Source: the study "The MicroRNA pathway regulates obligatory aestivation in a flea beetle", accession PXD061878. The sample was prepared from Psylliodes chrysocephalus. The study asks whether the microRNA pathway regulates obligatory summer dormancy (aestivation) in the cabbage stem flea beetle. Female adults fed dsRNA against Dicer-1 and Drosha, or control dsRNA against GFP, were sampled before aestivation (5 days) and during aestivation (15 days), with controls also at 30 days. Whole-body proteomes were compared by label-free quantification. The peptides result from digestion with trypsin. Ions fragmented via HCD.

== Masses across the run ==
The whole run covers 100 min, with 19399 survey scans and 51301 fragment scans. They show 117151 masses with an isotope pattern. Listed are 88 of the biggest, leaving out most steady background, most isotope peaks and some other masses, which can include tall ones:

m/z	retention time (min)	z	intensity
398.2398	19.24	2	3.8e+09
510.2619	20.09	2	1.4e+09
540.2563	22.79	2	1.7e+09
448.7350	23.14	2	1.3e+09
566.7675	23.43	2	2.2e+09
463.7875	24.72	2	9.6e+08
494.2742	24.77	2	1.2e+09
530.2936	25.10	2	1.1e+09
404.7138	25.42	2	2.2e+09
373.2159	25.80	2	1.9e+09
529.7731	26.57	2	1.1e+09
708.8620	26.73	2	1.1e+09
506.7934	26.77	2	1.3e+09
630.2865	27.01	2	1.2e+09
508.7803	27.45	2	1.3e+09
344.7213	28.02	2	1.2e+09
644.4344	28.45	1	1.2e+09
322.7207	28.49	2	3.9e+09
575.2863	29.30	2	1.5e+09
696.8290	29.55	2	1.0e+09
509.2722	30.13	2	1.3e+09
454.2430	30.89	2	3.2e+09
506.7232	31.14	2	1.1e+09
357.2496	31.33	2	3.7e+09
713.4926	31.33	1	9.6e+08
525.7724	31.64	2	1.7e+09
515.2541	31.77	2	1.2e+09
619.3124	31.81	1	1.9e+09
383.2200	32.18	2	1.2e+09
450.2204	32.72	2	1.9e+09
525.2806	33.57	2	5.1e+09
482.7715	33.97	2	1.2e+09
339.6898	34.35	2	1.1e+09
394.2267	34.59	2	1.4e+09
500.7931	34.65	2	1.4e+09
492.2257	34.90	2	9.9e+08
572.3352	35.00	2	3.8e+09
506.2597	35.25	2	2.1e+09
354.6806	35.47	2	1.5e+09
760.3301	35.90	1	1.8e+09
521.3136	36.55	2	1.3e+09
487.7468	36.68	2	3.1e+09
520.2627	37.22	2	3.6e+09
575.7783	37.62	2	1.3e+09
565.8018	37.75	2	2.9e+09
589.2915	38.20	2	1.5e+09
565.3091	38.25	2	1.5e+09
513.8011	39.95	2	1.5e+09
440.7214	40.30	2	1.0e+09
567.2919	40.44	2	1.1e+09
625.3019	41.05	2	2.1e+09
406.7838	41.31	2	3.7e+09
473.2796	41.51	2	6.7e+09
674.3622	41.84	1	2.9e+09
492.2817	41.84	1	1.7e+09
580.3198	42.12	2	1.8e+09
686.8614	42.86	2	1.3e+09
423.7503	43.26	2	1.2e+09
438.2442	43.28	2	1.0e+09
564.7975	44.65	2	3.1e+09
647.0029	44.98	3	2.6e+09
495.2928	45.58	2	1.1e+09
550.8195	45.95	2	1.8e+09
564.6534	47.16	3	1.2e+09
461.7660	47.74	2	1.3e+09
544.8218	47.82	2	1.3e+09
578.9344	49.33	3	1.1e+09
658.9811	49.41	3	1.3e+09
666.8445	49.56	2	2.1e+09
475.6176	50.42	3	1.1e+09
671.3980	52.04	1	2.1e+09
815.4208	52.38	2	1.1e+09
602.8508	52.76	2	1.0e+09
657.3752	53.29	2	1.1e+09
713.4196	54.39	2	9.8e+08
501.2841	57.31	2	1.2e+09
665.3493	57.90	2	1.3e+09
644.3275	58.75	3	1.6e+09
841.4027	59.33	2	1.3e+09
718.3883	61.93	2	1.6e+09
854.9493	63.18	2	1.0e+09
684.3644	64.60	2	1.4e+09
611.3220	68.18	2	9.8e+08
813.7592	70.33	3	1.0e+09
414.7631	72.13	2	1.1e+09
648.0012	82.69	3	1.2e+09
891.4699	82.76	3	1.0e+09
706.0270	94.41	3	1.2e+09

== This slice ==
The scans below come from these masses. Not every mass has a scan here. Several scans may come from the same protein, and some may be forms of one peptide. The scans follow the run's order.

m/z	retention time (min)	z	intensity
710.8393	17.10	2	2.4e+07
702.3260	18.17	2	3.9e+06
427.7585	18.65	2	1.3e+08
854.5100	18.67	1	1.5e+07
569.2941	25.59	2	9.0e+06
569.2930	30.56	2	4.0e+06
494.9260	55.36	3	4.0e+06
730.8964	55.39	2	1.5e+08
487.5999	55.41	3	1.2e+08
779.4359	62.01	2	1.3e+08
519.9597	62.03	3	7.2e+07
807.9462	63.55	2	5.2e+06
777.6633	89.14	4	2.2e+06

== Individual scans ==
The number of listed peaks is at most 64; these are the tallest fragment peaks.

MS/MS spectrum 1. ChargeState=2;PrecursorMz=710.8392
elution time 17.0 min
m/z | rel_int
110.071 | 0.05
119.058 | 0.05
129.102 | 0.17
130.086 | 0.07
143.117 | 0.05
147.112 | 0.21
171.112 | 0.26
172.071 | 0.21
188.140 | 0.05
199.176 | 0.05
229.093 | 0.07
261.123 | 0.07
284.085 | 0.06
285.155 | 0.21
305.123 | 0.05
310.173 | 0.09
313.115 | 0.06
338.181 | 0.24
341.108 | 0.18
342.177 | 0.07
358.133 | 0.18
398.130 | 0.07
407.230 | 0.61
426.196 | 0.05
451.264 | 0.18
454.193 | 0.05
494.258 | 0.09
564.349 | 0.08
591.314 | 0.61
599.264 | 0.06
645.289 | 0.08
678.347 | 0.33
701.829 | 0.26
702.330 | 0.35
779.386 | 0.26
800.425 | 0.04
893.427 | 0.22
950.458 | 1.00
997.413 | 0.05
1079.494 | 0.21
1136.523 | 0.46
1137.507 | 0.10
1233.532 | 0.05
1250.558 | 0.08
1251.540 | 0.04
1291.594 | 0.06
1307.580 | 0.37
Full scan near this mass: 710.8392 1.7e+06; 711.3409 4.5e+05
Hits:
  IGNGEGNTSPSPYK (0.99)
Explained peaks:
y1-H2O: 129.10
y1-NH3: 130.09
a2: 143.12
y1: 147.11
b2: 171.11
int(GN): 172.07
int(GNG): 229.09
int(PY): 261.12
b3: 285.16
y2: 310.17
b4: 342.18
int(GNGE): 358.13
y3: 407.23
b5-NH3: 454.19
y4: 494.26
y5: 591.31
y13-H2O 2+: 645.29
y6: 678.35
p-H2O 2+: 701.83
p-NH3 2+: 702.33
y7: 779.39
y8: 893.43
y9: 950.46
b11-NH3: 997.41
y10: 1079.49
y11: 1136.52
y12-NH3: 1233.53
y12: 1250.56
y13: 1307.58

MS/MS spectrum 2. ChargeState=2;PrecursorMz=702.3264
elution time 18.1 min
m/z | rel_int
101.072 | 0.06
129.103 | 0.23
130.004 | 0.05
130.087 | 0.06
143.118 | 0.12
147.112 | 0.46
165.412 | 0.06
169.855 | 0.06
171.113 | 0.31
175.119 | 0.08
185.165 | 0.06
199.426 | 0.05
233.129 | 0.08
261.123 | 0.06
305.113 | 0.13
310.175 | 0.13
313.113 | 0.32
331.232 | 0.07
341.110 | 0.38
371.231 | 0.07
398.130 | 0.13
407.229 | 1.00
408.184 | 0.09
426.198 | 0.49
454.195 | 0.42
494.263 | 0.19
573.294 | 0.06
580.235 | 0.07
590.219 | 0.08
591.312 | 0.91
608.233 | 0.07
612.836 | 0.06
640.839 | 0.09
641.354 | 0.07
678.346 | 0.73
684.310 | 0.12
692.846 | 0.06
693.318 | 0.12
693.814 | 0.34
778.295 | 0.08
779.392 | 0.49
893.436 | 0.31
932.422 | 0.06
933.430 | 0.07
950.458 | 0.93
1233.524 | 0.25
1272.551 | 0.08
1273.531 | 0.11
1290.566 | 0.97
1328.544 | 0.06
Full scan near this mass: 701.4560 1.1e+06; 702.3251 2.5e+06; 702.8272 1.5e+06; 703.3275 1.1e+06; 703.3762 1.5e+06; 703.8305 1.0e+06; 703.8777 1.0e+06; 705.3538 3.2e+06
Relative to scan 1, the neutral mass is about 17.03 Da lighter. Shared peaks include that scan's y2, y3, y4, y5, y6, y7, y8 and y9. Moved by the same mass: scan 1's y12 to 1233.52, y13 to 1290.57.
Hits:
  IGN[Ammonia-loss]GEGNTSPSPYK (0.70)
Explained peaks:
y1-H2O: 129.10
y1-NH3: 130.09
a2: 143.12
y1: 147.11
b2: 171.11
int(PY-CO): 233.13
int(PY): 261.12
y2: 310.18
int(GN[Ammonia-loss]GE): 341.11
y3: 407.23
a5: 426.20
b5: 454.20
y4: 494.26
y5: 591.31
b7-NH3: 608.23
y6: 678.35
p-H2O 2+: 693.32
p-NH3 2+: 693.81
y7: 779.39
y8: 893.44
y9-NH3: 933.43
y9: 950.46
y12: 1233.52
y13-H2O: 1272.55
y13-NH3: 1273.53
y13: 1290.57

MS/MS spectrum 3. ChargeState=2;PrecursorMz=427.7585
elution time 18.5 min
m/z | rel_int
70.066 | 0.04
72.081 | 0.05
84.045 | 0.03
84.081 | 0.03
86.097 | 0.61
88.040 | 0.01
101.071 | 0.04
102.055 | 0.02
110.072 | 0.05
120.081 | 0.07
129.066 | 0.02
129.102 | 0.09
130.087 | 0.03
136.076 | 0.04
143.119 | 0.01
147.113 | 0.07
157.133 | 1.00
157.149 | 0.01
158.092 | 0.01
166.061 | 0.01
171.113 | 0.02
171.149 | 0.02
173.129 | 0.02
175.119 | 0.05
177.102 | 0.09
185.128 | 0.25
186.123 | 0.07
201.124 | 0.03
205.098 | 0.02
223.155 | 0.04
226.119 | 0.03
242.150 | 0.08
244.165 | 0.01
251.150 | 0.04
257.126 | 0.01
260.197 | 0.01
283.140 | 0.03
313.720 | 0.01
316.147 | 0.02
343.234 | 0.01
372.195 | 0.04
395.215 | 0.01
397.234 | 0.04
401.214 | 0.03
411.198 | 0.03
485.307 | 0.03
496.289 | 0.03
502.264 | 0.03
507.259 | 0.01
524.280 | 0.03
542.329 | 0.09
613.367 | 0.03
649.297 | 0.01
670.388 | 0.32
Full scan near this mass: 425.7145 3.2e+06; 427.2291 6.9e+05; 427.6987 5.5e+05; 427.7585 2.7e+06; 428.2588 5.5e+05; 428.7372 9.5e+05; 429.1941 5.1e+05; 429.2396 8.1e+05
Hits:
  AIGAGPQIK (0.99)
Explained peaks:
Imm-P: 70.07
Imm-Q-NH3: 84.05
Imm-K-NH3: 84.08
Imm-L/I: 86.10
Imm-Q: 101.07
int(GA): 129.07
y1-H2O: 129.10
y1-NH3: 130.09
int(IG-CO): 143.12
y1: 147.11
a2: 157.13
int(IG): 171.11
b2: 185.13
int(PQ): 226.12
b3: 242.15
y2: 260.20
int(GPQ): 283.14
y4: 485.31
y5: 542.33
y6: 613.37
y7: 670.39

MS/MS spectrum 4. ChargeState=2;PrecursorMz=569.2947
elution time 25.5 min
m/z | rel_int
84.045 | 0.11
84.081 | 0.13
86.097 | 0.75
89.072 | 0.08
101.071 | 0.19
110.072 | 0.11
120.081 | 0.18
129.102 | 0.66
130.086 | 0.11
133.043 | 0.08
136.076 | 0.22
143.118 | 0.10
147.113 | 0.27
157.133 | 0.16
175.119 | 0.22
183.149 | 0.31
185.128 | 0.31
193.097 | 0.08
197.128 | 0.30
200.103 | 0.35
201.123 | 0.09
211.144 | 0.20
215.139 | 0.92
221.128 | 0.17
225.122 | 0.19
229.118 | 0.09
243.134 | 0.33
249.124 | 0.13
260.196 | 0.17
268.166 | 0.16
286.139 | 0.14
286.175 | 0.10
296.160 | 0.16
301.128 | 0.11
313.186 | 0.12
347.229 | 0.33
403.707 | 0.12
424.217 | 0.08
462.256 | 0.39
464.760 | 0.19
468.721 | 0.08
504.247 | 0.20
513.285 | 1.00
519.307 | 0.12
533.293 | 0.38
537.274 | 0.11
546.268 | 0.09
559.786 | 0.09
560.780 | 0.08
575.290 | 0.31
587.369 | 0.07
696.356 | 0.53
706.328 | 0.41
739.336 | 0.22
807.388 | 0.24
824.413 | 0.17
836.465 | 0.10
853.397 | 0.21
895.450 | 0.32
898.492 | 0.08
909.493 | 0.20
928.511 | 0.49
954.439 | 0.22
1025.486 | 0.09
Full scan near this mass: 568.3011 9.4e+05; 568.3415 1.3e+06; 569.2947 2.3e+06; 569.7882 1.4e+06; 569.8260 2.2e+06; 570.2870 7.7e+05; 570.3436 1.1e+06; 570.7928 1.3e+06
Hits:
  ELAQYAN[Deamidated]SLK (0.99)
Explained peaks:
Imm-E-H2O: 84.05
Imm-K-NH3: 84.08
Imm-L/I: 86.10
Imm-Q: 101.07
y1-H2O: 129.10
y1-NH3: 130.09
Imm-Y: 136.08
y1: 147.11
a2: 215.14
b2-H2O: 225.12
b2: 243.13
y2: 260.20
a3: 286.18
b3-H2O: 296.16
int(LAQ): 313.19
y3: 347.23
y7-H2O 2+: 403.71
b4-H2O: 424.22
y4: 462.26
y5: 533.29
p-NH3 2+: 560.78
y6: 696.36
y7-NH3: 807.39
y7: 824.41
y8: 895.45

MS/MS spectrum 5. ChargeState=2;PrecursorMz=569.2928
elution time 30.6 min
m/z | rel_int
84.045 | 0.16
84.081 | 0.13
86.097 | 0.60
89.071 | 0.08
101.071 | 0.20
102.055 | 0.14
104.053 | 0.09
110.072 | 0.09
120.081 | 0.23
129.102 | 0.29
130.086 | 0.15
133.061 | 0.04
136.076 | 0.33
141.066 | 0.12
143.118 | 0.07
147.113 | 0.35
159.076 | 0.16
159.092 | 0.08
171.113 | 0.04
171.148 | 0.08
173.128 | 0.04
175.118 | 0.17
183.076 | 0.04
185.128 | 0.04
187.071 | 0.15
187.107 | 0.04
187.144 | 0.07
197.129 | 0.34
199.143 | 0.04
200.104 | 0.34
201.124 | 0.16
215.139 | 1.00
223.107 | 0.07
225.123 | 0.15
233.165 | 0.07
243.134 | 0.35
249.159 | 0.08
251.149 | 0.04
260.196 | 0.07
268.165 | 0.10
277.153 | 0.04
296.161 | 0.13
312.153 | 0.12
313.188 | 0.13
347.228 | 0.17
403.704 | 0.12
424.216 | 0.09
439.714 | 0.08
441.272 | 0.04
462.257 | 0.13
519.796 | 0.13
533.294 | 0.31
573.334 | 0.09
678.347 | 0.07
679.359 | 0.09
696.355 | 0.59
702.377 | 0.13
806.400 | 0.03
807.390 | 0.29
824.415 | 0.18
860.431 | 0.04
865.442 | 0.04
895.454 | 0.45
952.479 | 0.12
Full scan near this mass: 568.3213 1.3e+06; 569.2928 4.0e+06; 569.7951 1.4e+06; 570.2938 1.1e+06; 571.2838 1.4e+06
Same precursor as scan 4, but 5 min later. Recurring here: that scan's y1, y2, y3, y4, y5, y6, y7 and y8.
Hits:
  ELAQYAN[Deamidated]SLK (0.99)
Explained peaks:
Imm-E-H2O: 84.05
Imm-K-NH3: 84.08
Imm-L/I: 86.10
Imm-Q: 101.07
a1: 102.06
y1-H2O: 129.10
y1-NH3: 130.09
Imm-Y: 136.08
y1: 147.11
int(AN[Deamidated]-CO): 159.08
int(SL-CO): 173.13
int(LA): 185.13
int(AN[Deamidated]): 187.07
int(AQ): 200.10
int(SL): 201.12
a2: 215.14
b2-H2O: 225.12
b2: 243.13
y2: 260.20
b3-H2O: 296.16
int(LAQ): 313.19
y3: 347.23
y7-H2O 2+: 403.70
b4-H2O: 424.22
y8-NH3 2+: 439.71
y4: 462.26
y5: 533.29
y6-H2O: 678.35
y6: 696.36
y7-H2O: 806.40
y7-NH3: 807.39
y7: 824.42
y8: 895.45

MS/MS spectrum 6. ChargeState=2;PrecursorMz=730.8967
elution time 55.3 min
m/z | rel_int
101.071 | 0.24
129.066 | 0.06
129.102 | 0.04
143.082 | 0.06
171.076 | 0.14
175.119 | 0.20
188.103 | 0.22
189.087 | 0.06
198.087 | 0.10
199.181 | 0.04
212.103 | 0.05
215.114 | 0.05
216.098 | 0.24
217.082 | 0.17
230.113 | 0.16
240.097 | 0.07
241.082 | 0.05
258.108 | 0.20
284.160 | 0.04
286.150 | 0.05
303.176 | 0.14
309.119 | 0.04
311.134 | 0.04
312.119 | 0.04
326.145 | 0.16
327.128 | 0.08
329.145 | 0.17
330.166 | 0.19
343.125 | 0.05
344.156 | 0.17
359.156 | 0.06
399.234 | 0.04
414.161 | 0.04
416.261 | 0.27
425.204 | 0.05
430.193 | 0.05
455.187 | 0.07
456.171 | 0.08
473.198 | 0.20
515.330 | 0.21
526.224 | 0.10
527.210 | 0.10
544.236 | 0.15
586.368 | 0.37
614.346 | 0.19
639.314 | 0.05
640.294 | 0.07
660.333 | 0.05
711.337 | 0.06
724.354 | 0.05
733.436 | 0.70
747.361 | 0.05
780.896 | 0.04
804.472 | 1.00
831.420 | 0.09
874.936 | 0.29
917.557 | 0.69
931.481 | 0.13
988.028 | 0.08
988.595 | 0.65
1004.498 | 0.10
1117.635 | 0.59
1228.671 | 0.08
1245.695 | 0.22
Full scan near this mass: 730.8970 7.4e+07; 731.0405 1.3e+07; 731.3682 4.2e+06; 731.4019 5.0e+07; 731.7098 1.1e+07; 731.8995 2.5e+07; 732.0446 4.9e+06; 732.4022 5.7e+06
Hits:
  NTQEALAFAVLQR (0.99)
Explained peaks:
Imm-Q: 101.07
y1: 175.12
a2: 188.10
b2-H2O: 198.09
int(TQ-H2O): 212.10
b2: 216.10
int(TQ): 230.11
int(QE-H2O): 240.10
int(QE): 258.11
y2-NH3: 286.15
y2: 303.18
int(QEA-H2O): 311.13
b3-H2O: 326.15
b3-NH3: 327.13
int(QEA): 329.15
b3: 344.16
int(TQE): 359.16
y3-NH3: 399.23
y3: 416.26
int(TQEA): 430.19
b4-H2O: 455.19
b4-NH3: 456.17
b4: 473.20
y4: 515.33
b5-H2O: 526.22
b5-NH3: 527.21
b5: 544.24
y5: 586.37
y11-H2O 2+: 614.35
b6-H2O: 639.31
b6-NH3: 640.29
b7-NH3: 711.34
y6: 733.44
y7: 804.47
y8: 917.56
y9: 988.60
y10: 1117.64
y11-NH3: 1228.67
y11: 1245.70
Probable co-eluting peptide: TDLLSTLEGEKGSLSEVQER/3 at m/z 731.04, with b2 217.08, b3 330.17, y5 660.33, y6 747.36, y9 1004.50

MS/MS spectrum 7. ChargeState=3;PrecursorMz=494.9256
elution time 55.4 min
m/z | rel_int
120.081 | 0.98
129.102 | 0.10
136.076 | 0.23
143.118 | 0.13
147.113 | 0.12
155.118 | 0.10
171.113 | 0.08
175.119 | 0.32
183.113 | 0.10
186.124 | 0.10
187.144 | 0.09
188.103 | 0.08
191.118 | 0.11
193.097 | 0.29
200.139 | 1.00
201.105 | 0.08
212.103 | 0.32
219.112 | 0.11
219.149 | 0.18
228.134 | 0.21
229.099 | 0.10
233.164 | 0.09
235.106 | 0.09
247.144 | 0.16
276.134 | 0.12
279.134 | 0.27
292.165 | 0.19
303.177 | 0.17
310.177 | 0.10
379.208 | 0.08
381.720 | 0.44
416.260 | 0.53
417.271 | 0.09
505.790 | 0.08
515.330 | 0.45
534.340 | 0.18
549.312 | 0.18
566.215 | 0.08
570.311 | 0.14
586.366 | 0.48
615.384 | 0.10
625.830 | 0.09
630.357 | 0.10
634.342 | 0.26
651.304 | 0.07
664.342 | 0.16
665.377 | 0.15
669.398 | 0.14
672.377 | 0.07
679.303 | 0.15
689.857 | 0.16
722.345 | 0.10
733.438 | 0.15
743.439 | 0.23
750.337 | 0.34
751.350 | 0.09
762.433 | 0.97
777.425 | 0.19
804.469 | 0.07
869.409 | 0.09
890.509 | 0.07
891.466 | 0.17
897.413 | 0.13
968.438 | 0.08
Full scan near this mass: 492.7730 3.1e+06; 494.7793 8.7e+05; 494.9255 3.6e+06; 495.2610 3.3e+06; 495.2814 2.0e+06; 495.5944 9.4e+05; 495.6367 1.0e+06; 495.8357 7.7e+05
Compared with scan 6, this peptide measures about 21.98 Da heavier. Recurring here: that scan's y1, y2, y3, y4, y5, y6 and y7. Moved by the same mass: scan 6's b5 to 566.22.
Hits:
  NTQEALAFAVLQR + a sodium ion in place of a proton (+21.982 Da) (site open) (0.90)
Explained peaks:
Imm-F: 120.08
y1: 175.12
a2: 188.10
y2: 303.18
y3: 416.26
y4: 515.33
b5: 566.22
y10 2+: 570.31
y5: 586.37
y11-NH3 2+: 625.83
y11 2+: 634.34
a6: 651.30
b6: 679.30
a7: 722.35
y6: 733.44
b7: 750.34
y7: 804.47
a8: 869.41
b8: 897.41
b9: 968.44

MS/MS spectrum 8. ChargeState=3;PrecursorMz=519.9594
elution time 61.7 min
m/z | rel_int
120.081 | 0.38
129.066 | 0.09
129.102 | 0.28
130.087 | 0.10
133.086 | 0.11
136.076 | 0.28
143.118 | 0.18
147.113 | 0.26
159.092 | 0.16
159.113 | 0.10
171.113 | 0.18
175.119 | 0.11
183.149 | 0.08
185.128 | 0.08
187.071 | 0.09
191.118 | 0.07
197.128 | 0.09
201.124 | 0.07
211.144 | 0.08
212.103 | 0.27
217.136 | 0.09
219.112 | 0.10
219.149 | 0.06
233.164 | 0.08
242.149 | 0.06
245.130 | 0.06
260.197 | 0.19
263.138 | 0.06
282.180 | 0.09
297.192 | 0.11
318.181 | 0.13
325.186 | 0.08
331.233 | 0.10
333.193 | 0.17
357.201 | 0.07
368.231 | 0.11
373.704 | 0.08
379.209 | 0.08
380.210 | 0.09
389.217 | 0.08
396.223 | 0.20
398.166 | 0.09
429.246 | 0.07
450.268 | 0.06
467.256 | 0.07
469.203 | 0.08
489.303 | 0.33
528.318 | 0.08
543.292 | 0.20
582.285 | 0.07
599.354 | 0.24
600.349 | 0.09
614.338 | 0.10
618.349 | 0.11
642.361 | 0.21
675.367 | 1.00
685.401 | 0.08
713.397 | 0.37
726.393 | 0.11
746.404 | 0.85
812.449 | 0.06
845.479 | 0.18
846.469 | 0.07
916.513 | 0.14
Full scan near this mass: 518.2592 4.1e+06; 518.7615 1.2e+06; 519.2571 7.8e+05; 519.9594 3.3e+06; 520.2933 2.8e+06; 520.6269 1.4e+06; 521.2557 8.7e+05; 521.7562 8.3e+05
Hits:
  GGPLAFVAVAGEGTALK (0.99)
Explained peaks:
Imm-F: 120.08
int(AG): 129.07
y1-H2O: 129.10
y1-NH3: 130.09
int(VA-CO): 143.12
y1: 147.11
int(VA): 171.11
int(PL-CO): 183.15
int(LA): 185.13
int(GE): 187.07
int(AF-CO): 191.12
int(PL): 211.14
b3: 212.10
int(AF): 219.11
int(AVA): 242.15
y2: 260.20
int(PLA): 282.18
a4: 297.19
int(AFV): 318.18
b4: 325.19
y3: 331.23
a5: 368.23
y8 2+: 373.70
int(AFVA): 389.22
b5: 396.22
int(PLAF): 429.25
y5: 489.30
int(PLAFV): 528.32
b6: 543.29
int(PLAFVA): 599.35
y6: 618.35
b7: 642.36
y7: 675.37
a8: 685.40
b8: 713.40
y8: 746.40
y9: 845.48
y10: 916.51

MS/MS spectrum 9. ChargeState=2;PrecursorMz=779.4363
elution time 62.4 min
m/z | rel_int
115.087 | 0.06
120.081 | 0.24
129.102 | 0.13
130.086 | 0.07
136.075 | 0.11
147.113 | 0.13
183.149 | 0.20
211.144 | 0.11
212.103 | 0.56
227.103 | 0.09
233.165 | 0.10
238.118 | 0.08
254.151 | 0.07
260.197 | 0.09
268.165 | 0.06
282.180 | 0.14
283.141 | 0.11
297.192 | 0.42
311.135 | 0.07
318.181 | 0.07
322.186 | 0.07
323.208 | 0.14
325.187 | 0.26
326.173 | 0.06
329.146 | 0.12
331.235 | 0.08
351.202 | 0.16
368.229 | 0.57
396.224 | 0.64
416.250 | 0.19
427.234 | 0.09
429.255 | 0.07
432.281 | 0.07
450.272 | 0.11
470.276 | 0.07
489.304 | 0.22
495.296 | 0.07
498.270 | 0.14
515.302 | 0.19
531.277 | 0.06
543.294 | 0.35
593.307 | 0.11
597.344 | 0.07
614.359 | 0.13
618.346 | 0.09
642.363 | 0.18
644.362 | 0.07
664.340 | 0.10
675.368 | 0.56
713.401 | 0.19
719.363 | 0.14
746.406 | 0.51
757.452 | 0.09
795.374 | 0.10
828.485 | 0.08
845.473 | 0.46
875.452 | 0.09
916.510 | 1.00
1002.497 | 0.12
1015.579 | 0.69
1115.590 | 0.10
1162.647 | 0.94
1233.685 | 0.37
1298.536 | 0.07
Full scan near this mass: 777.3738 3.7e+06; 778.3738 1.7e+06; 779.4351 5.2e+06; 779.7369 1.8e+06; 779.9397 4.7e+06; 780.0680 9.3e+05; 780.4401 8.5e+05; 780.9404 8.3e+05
The same neutral mass as scan 8, at another charge. Shared peaks include scan 8's y2, y3, y5, y6, y7, y8, y9 and y10.
Hits:
  GGPLAFVAVAGEGTALK (0.99)
Explained peaks:
Imm-F: 120.08
y1-H2O: 129.10
y1-NH3: 130.09
y1: 147.11
int(PL-CO): 183.15
int(PL): 211.14
b3: 212.10
y2: 260.20
int(GPL): 268.17
int(PLA): 282.18
a4: 297.19
int(AFV): 318.18
b4: 325.19
y3: 331.24
a5: 368.23
b5: 396.22
y4: 432.28
y5: 489.30
a6: 515.30
b6: 543.29
y6: 618.35
b7: 642.36
y7: 675.37
b8: 713.40
y8: 746.41
y9: 845.47
y10: 916.51
y11: 1015.58
y12: 1162.65
y13: 1233.69

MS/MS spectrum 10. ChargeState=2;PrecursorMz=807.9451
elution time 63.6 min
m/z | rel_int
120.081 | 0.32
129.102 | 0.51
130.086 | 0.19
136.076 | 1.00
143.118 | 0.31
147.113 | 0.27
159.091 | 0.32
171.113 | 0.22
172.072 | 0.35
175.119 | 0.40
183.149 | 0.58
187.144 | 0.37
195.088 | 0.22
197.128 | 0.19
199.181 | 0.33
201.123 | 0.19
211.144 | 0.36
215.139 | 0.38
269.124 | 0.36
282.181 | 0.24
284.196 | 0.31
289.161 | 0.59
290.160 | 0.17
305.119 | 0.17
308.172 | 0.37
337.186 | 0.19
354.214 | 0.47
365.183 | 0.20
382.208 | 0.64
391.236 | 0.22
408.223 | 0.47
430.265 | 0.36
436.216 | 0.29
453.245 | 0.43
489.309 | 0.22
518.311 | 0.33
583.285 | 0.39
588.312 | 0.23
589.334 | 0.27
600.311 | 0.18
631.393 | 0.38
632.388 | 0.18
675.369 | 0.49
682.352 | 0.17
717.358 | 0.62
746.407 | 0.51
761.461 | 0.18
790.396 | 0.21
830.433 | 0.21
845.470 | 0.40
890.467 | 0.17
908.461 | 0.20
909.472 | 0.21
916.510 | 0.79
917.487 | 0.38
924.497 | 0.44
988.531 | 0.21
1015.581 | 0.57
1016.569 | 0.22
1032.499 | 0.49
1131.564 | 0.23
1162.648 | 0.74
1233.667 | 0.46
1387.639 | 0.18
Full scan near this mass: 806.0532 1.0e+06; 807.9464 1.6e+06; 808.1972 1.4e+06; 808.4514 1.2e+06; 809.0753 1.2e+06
Compared with scan 9, this peptide measures about 57.02 Da heavier. Recurring here: that scan's y5, y7, y8, y9, y10, y11, y12 and y13. Shifted by that mass: that scan's b3 to 269.12, b4 to 382.21, b5 to 453.25, b6 to 600.31.
Hits:
  [Carbamidomethyl]-GGPLAFVAVAGEGTALK (0.70)
Explained peaks:
Imm-F: 120.08
y1-H2O: 129.10
y1-NH3: 130.09
y1: 147.11
b2: 172.07
b3: 269.12
int(PLA): 282.18
a4: 354.21
b4: 382.21
b5: 453.25
y5: 489.31
b6: 600.31
y7: 675.37
y8: 746.41
y9: 845.47
y10: 916.51
y11: 1015.58
y12: 1162.65
y13: 1233.67

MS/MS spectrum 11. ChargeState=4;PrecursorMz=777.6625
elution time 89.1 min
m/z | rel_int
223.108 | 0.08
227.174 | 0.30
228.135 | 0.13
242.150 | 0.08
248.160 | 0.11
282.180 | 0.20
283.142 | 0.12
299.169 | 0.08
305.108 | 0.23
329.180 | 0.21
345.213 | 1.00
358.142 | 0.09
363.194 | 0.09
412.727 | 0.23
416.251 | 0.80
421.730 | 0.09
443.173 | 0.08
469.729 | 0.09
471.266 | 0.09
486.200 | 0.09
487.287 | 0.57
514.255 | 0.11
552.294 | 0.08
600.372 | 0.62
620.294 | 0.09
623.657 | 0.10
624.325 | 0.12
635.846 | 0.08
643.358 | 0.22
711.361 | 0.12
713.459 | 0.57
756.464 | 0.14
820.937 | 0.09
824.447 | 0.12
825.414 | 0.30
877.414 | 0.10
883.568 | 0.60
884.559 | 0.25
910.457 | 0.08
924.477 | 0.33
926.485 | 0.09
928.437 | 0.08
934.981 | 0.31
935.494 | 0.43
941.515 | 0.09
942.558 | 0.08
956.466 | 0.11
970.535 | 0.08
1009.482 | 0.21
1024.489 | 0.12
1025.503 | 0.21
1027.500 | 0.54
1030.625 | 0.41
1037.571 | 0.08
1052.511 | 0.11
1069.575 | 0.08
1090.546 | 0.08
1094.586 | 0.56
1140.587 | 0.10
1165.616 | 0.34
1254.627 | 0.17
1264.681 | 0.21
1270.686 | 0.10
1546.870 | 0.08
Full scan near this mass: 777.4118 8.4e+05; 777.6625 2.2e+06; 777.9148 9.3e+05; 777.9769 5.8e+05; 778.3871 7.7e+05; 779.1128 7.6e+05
Hits:
  AIGSPADVSSAAINVSYSDTGLFGILLAAPTK as its M+1 isotope (0.90)
Explained peaks:
int(IL): 227.17
int(IN): 228.14
b3: 242.15
y2: 248.16
int(AIN): 299.17
b4: 329.18
y3: 345.21
y4: 416.25
y5: 487.29
y6: 600.37
b8: 711.36
y7: 713.46
y9: 883.57
b11: 956.47
b12-H2O: 1009.48
b12: 1027.50
y10: 1030.63
b13: 1140.59
b14: 1254.63

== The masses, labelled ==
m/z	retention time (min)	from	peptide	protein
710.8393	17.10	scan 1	IGNGEGNTSPSPYK	Cytochrome b-c1 complex subunit 2, mitochondrial (A0A9P0G6Y1)
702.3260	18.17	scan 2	IGN[Ammonia-loss]GEGNTSPSPYK (uncertain)	Cytochrome b-c1 complex subunit 2, mitochondrial (A0A9P0G6Y1), if the peptide is right
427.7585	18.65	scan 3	AIGAGPQIK	Cytochrome b-c1 complex subunit 2, mitochondrial (A0A9P0G6Y1)
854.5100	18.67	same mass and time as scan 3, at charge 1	AIGAGPQIK	Cytochrome b-c1 complex subunit 2, mitochondrial (A0A9P0G6Y1)
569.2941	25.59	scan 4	ELAQYAN[Deamidated]SLK	Cytochrome b-c1 complex subunit 2, mitochondrial (A0A9P0G6Y1)
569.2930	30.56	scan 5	ELAQYAN[Deamidated]SLK	Cytochrome b-c1 complex subunit 2, mitochondrial (A0A9P0G6Y1)
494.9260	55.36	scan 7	NTQEALAFAVLQR and a sodium ion in place of a proton (+21.982 Da), position not fixed by the fragments	Cytochrome b-c1 complex subunit 2, mitochondrial (A0A9P0G6Y1)
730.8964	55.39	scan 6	NTQEALAFAVLQR	Cytochrome b-c1 complex subunit 2, mitochondrial (A0A9P0G6Y1)
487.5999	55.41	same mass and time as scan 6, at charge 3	NTQEALAFAVLQR	Cytochrome b-c1 complex subunit 2, mitochondrial (A0A9P0G6Y1)
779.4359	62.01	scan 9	GGPLAFVAVAGEGTALK	Cytochrome b-c1 complex subunit 2, mitochondrial (A0A9P0G6Y1)
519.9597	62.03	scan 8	GGPLAFVAVAGEGTALK	Cytochrome b-c1 complex subunit 2, mitochondrial (A0A9P0G6Y1)
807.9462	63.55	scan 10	[Carbamidomethyl]-GGPLAFVAVAGEGTALK (uncertain)	Cytochrome b-c1 complex subunit 2, mitochondrial (A0A9P0G6Y1), if the peptide is right
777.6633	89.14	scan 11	AIGSPADVSSAAINVSYSDTGLFGILLAAPTK as its M+1 isotope	Cytochrome b-c1 complex subunit 2, mitochondrial (A0A9P0G6Y1)

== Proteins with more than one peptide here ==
- Scans 1, 3, 4, 5, 6, 7, 8, 9 and 11: 6 peptides of Cytochrome b-c1 complex subunit 2, mitochondrial (PSYICH_LOCUS1411, A0A9P0G6Y1). These scans cover residues 224-247, 256-294 and 306-337 of its 442 residues. Scans 2 and 10 may belong here too.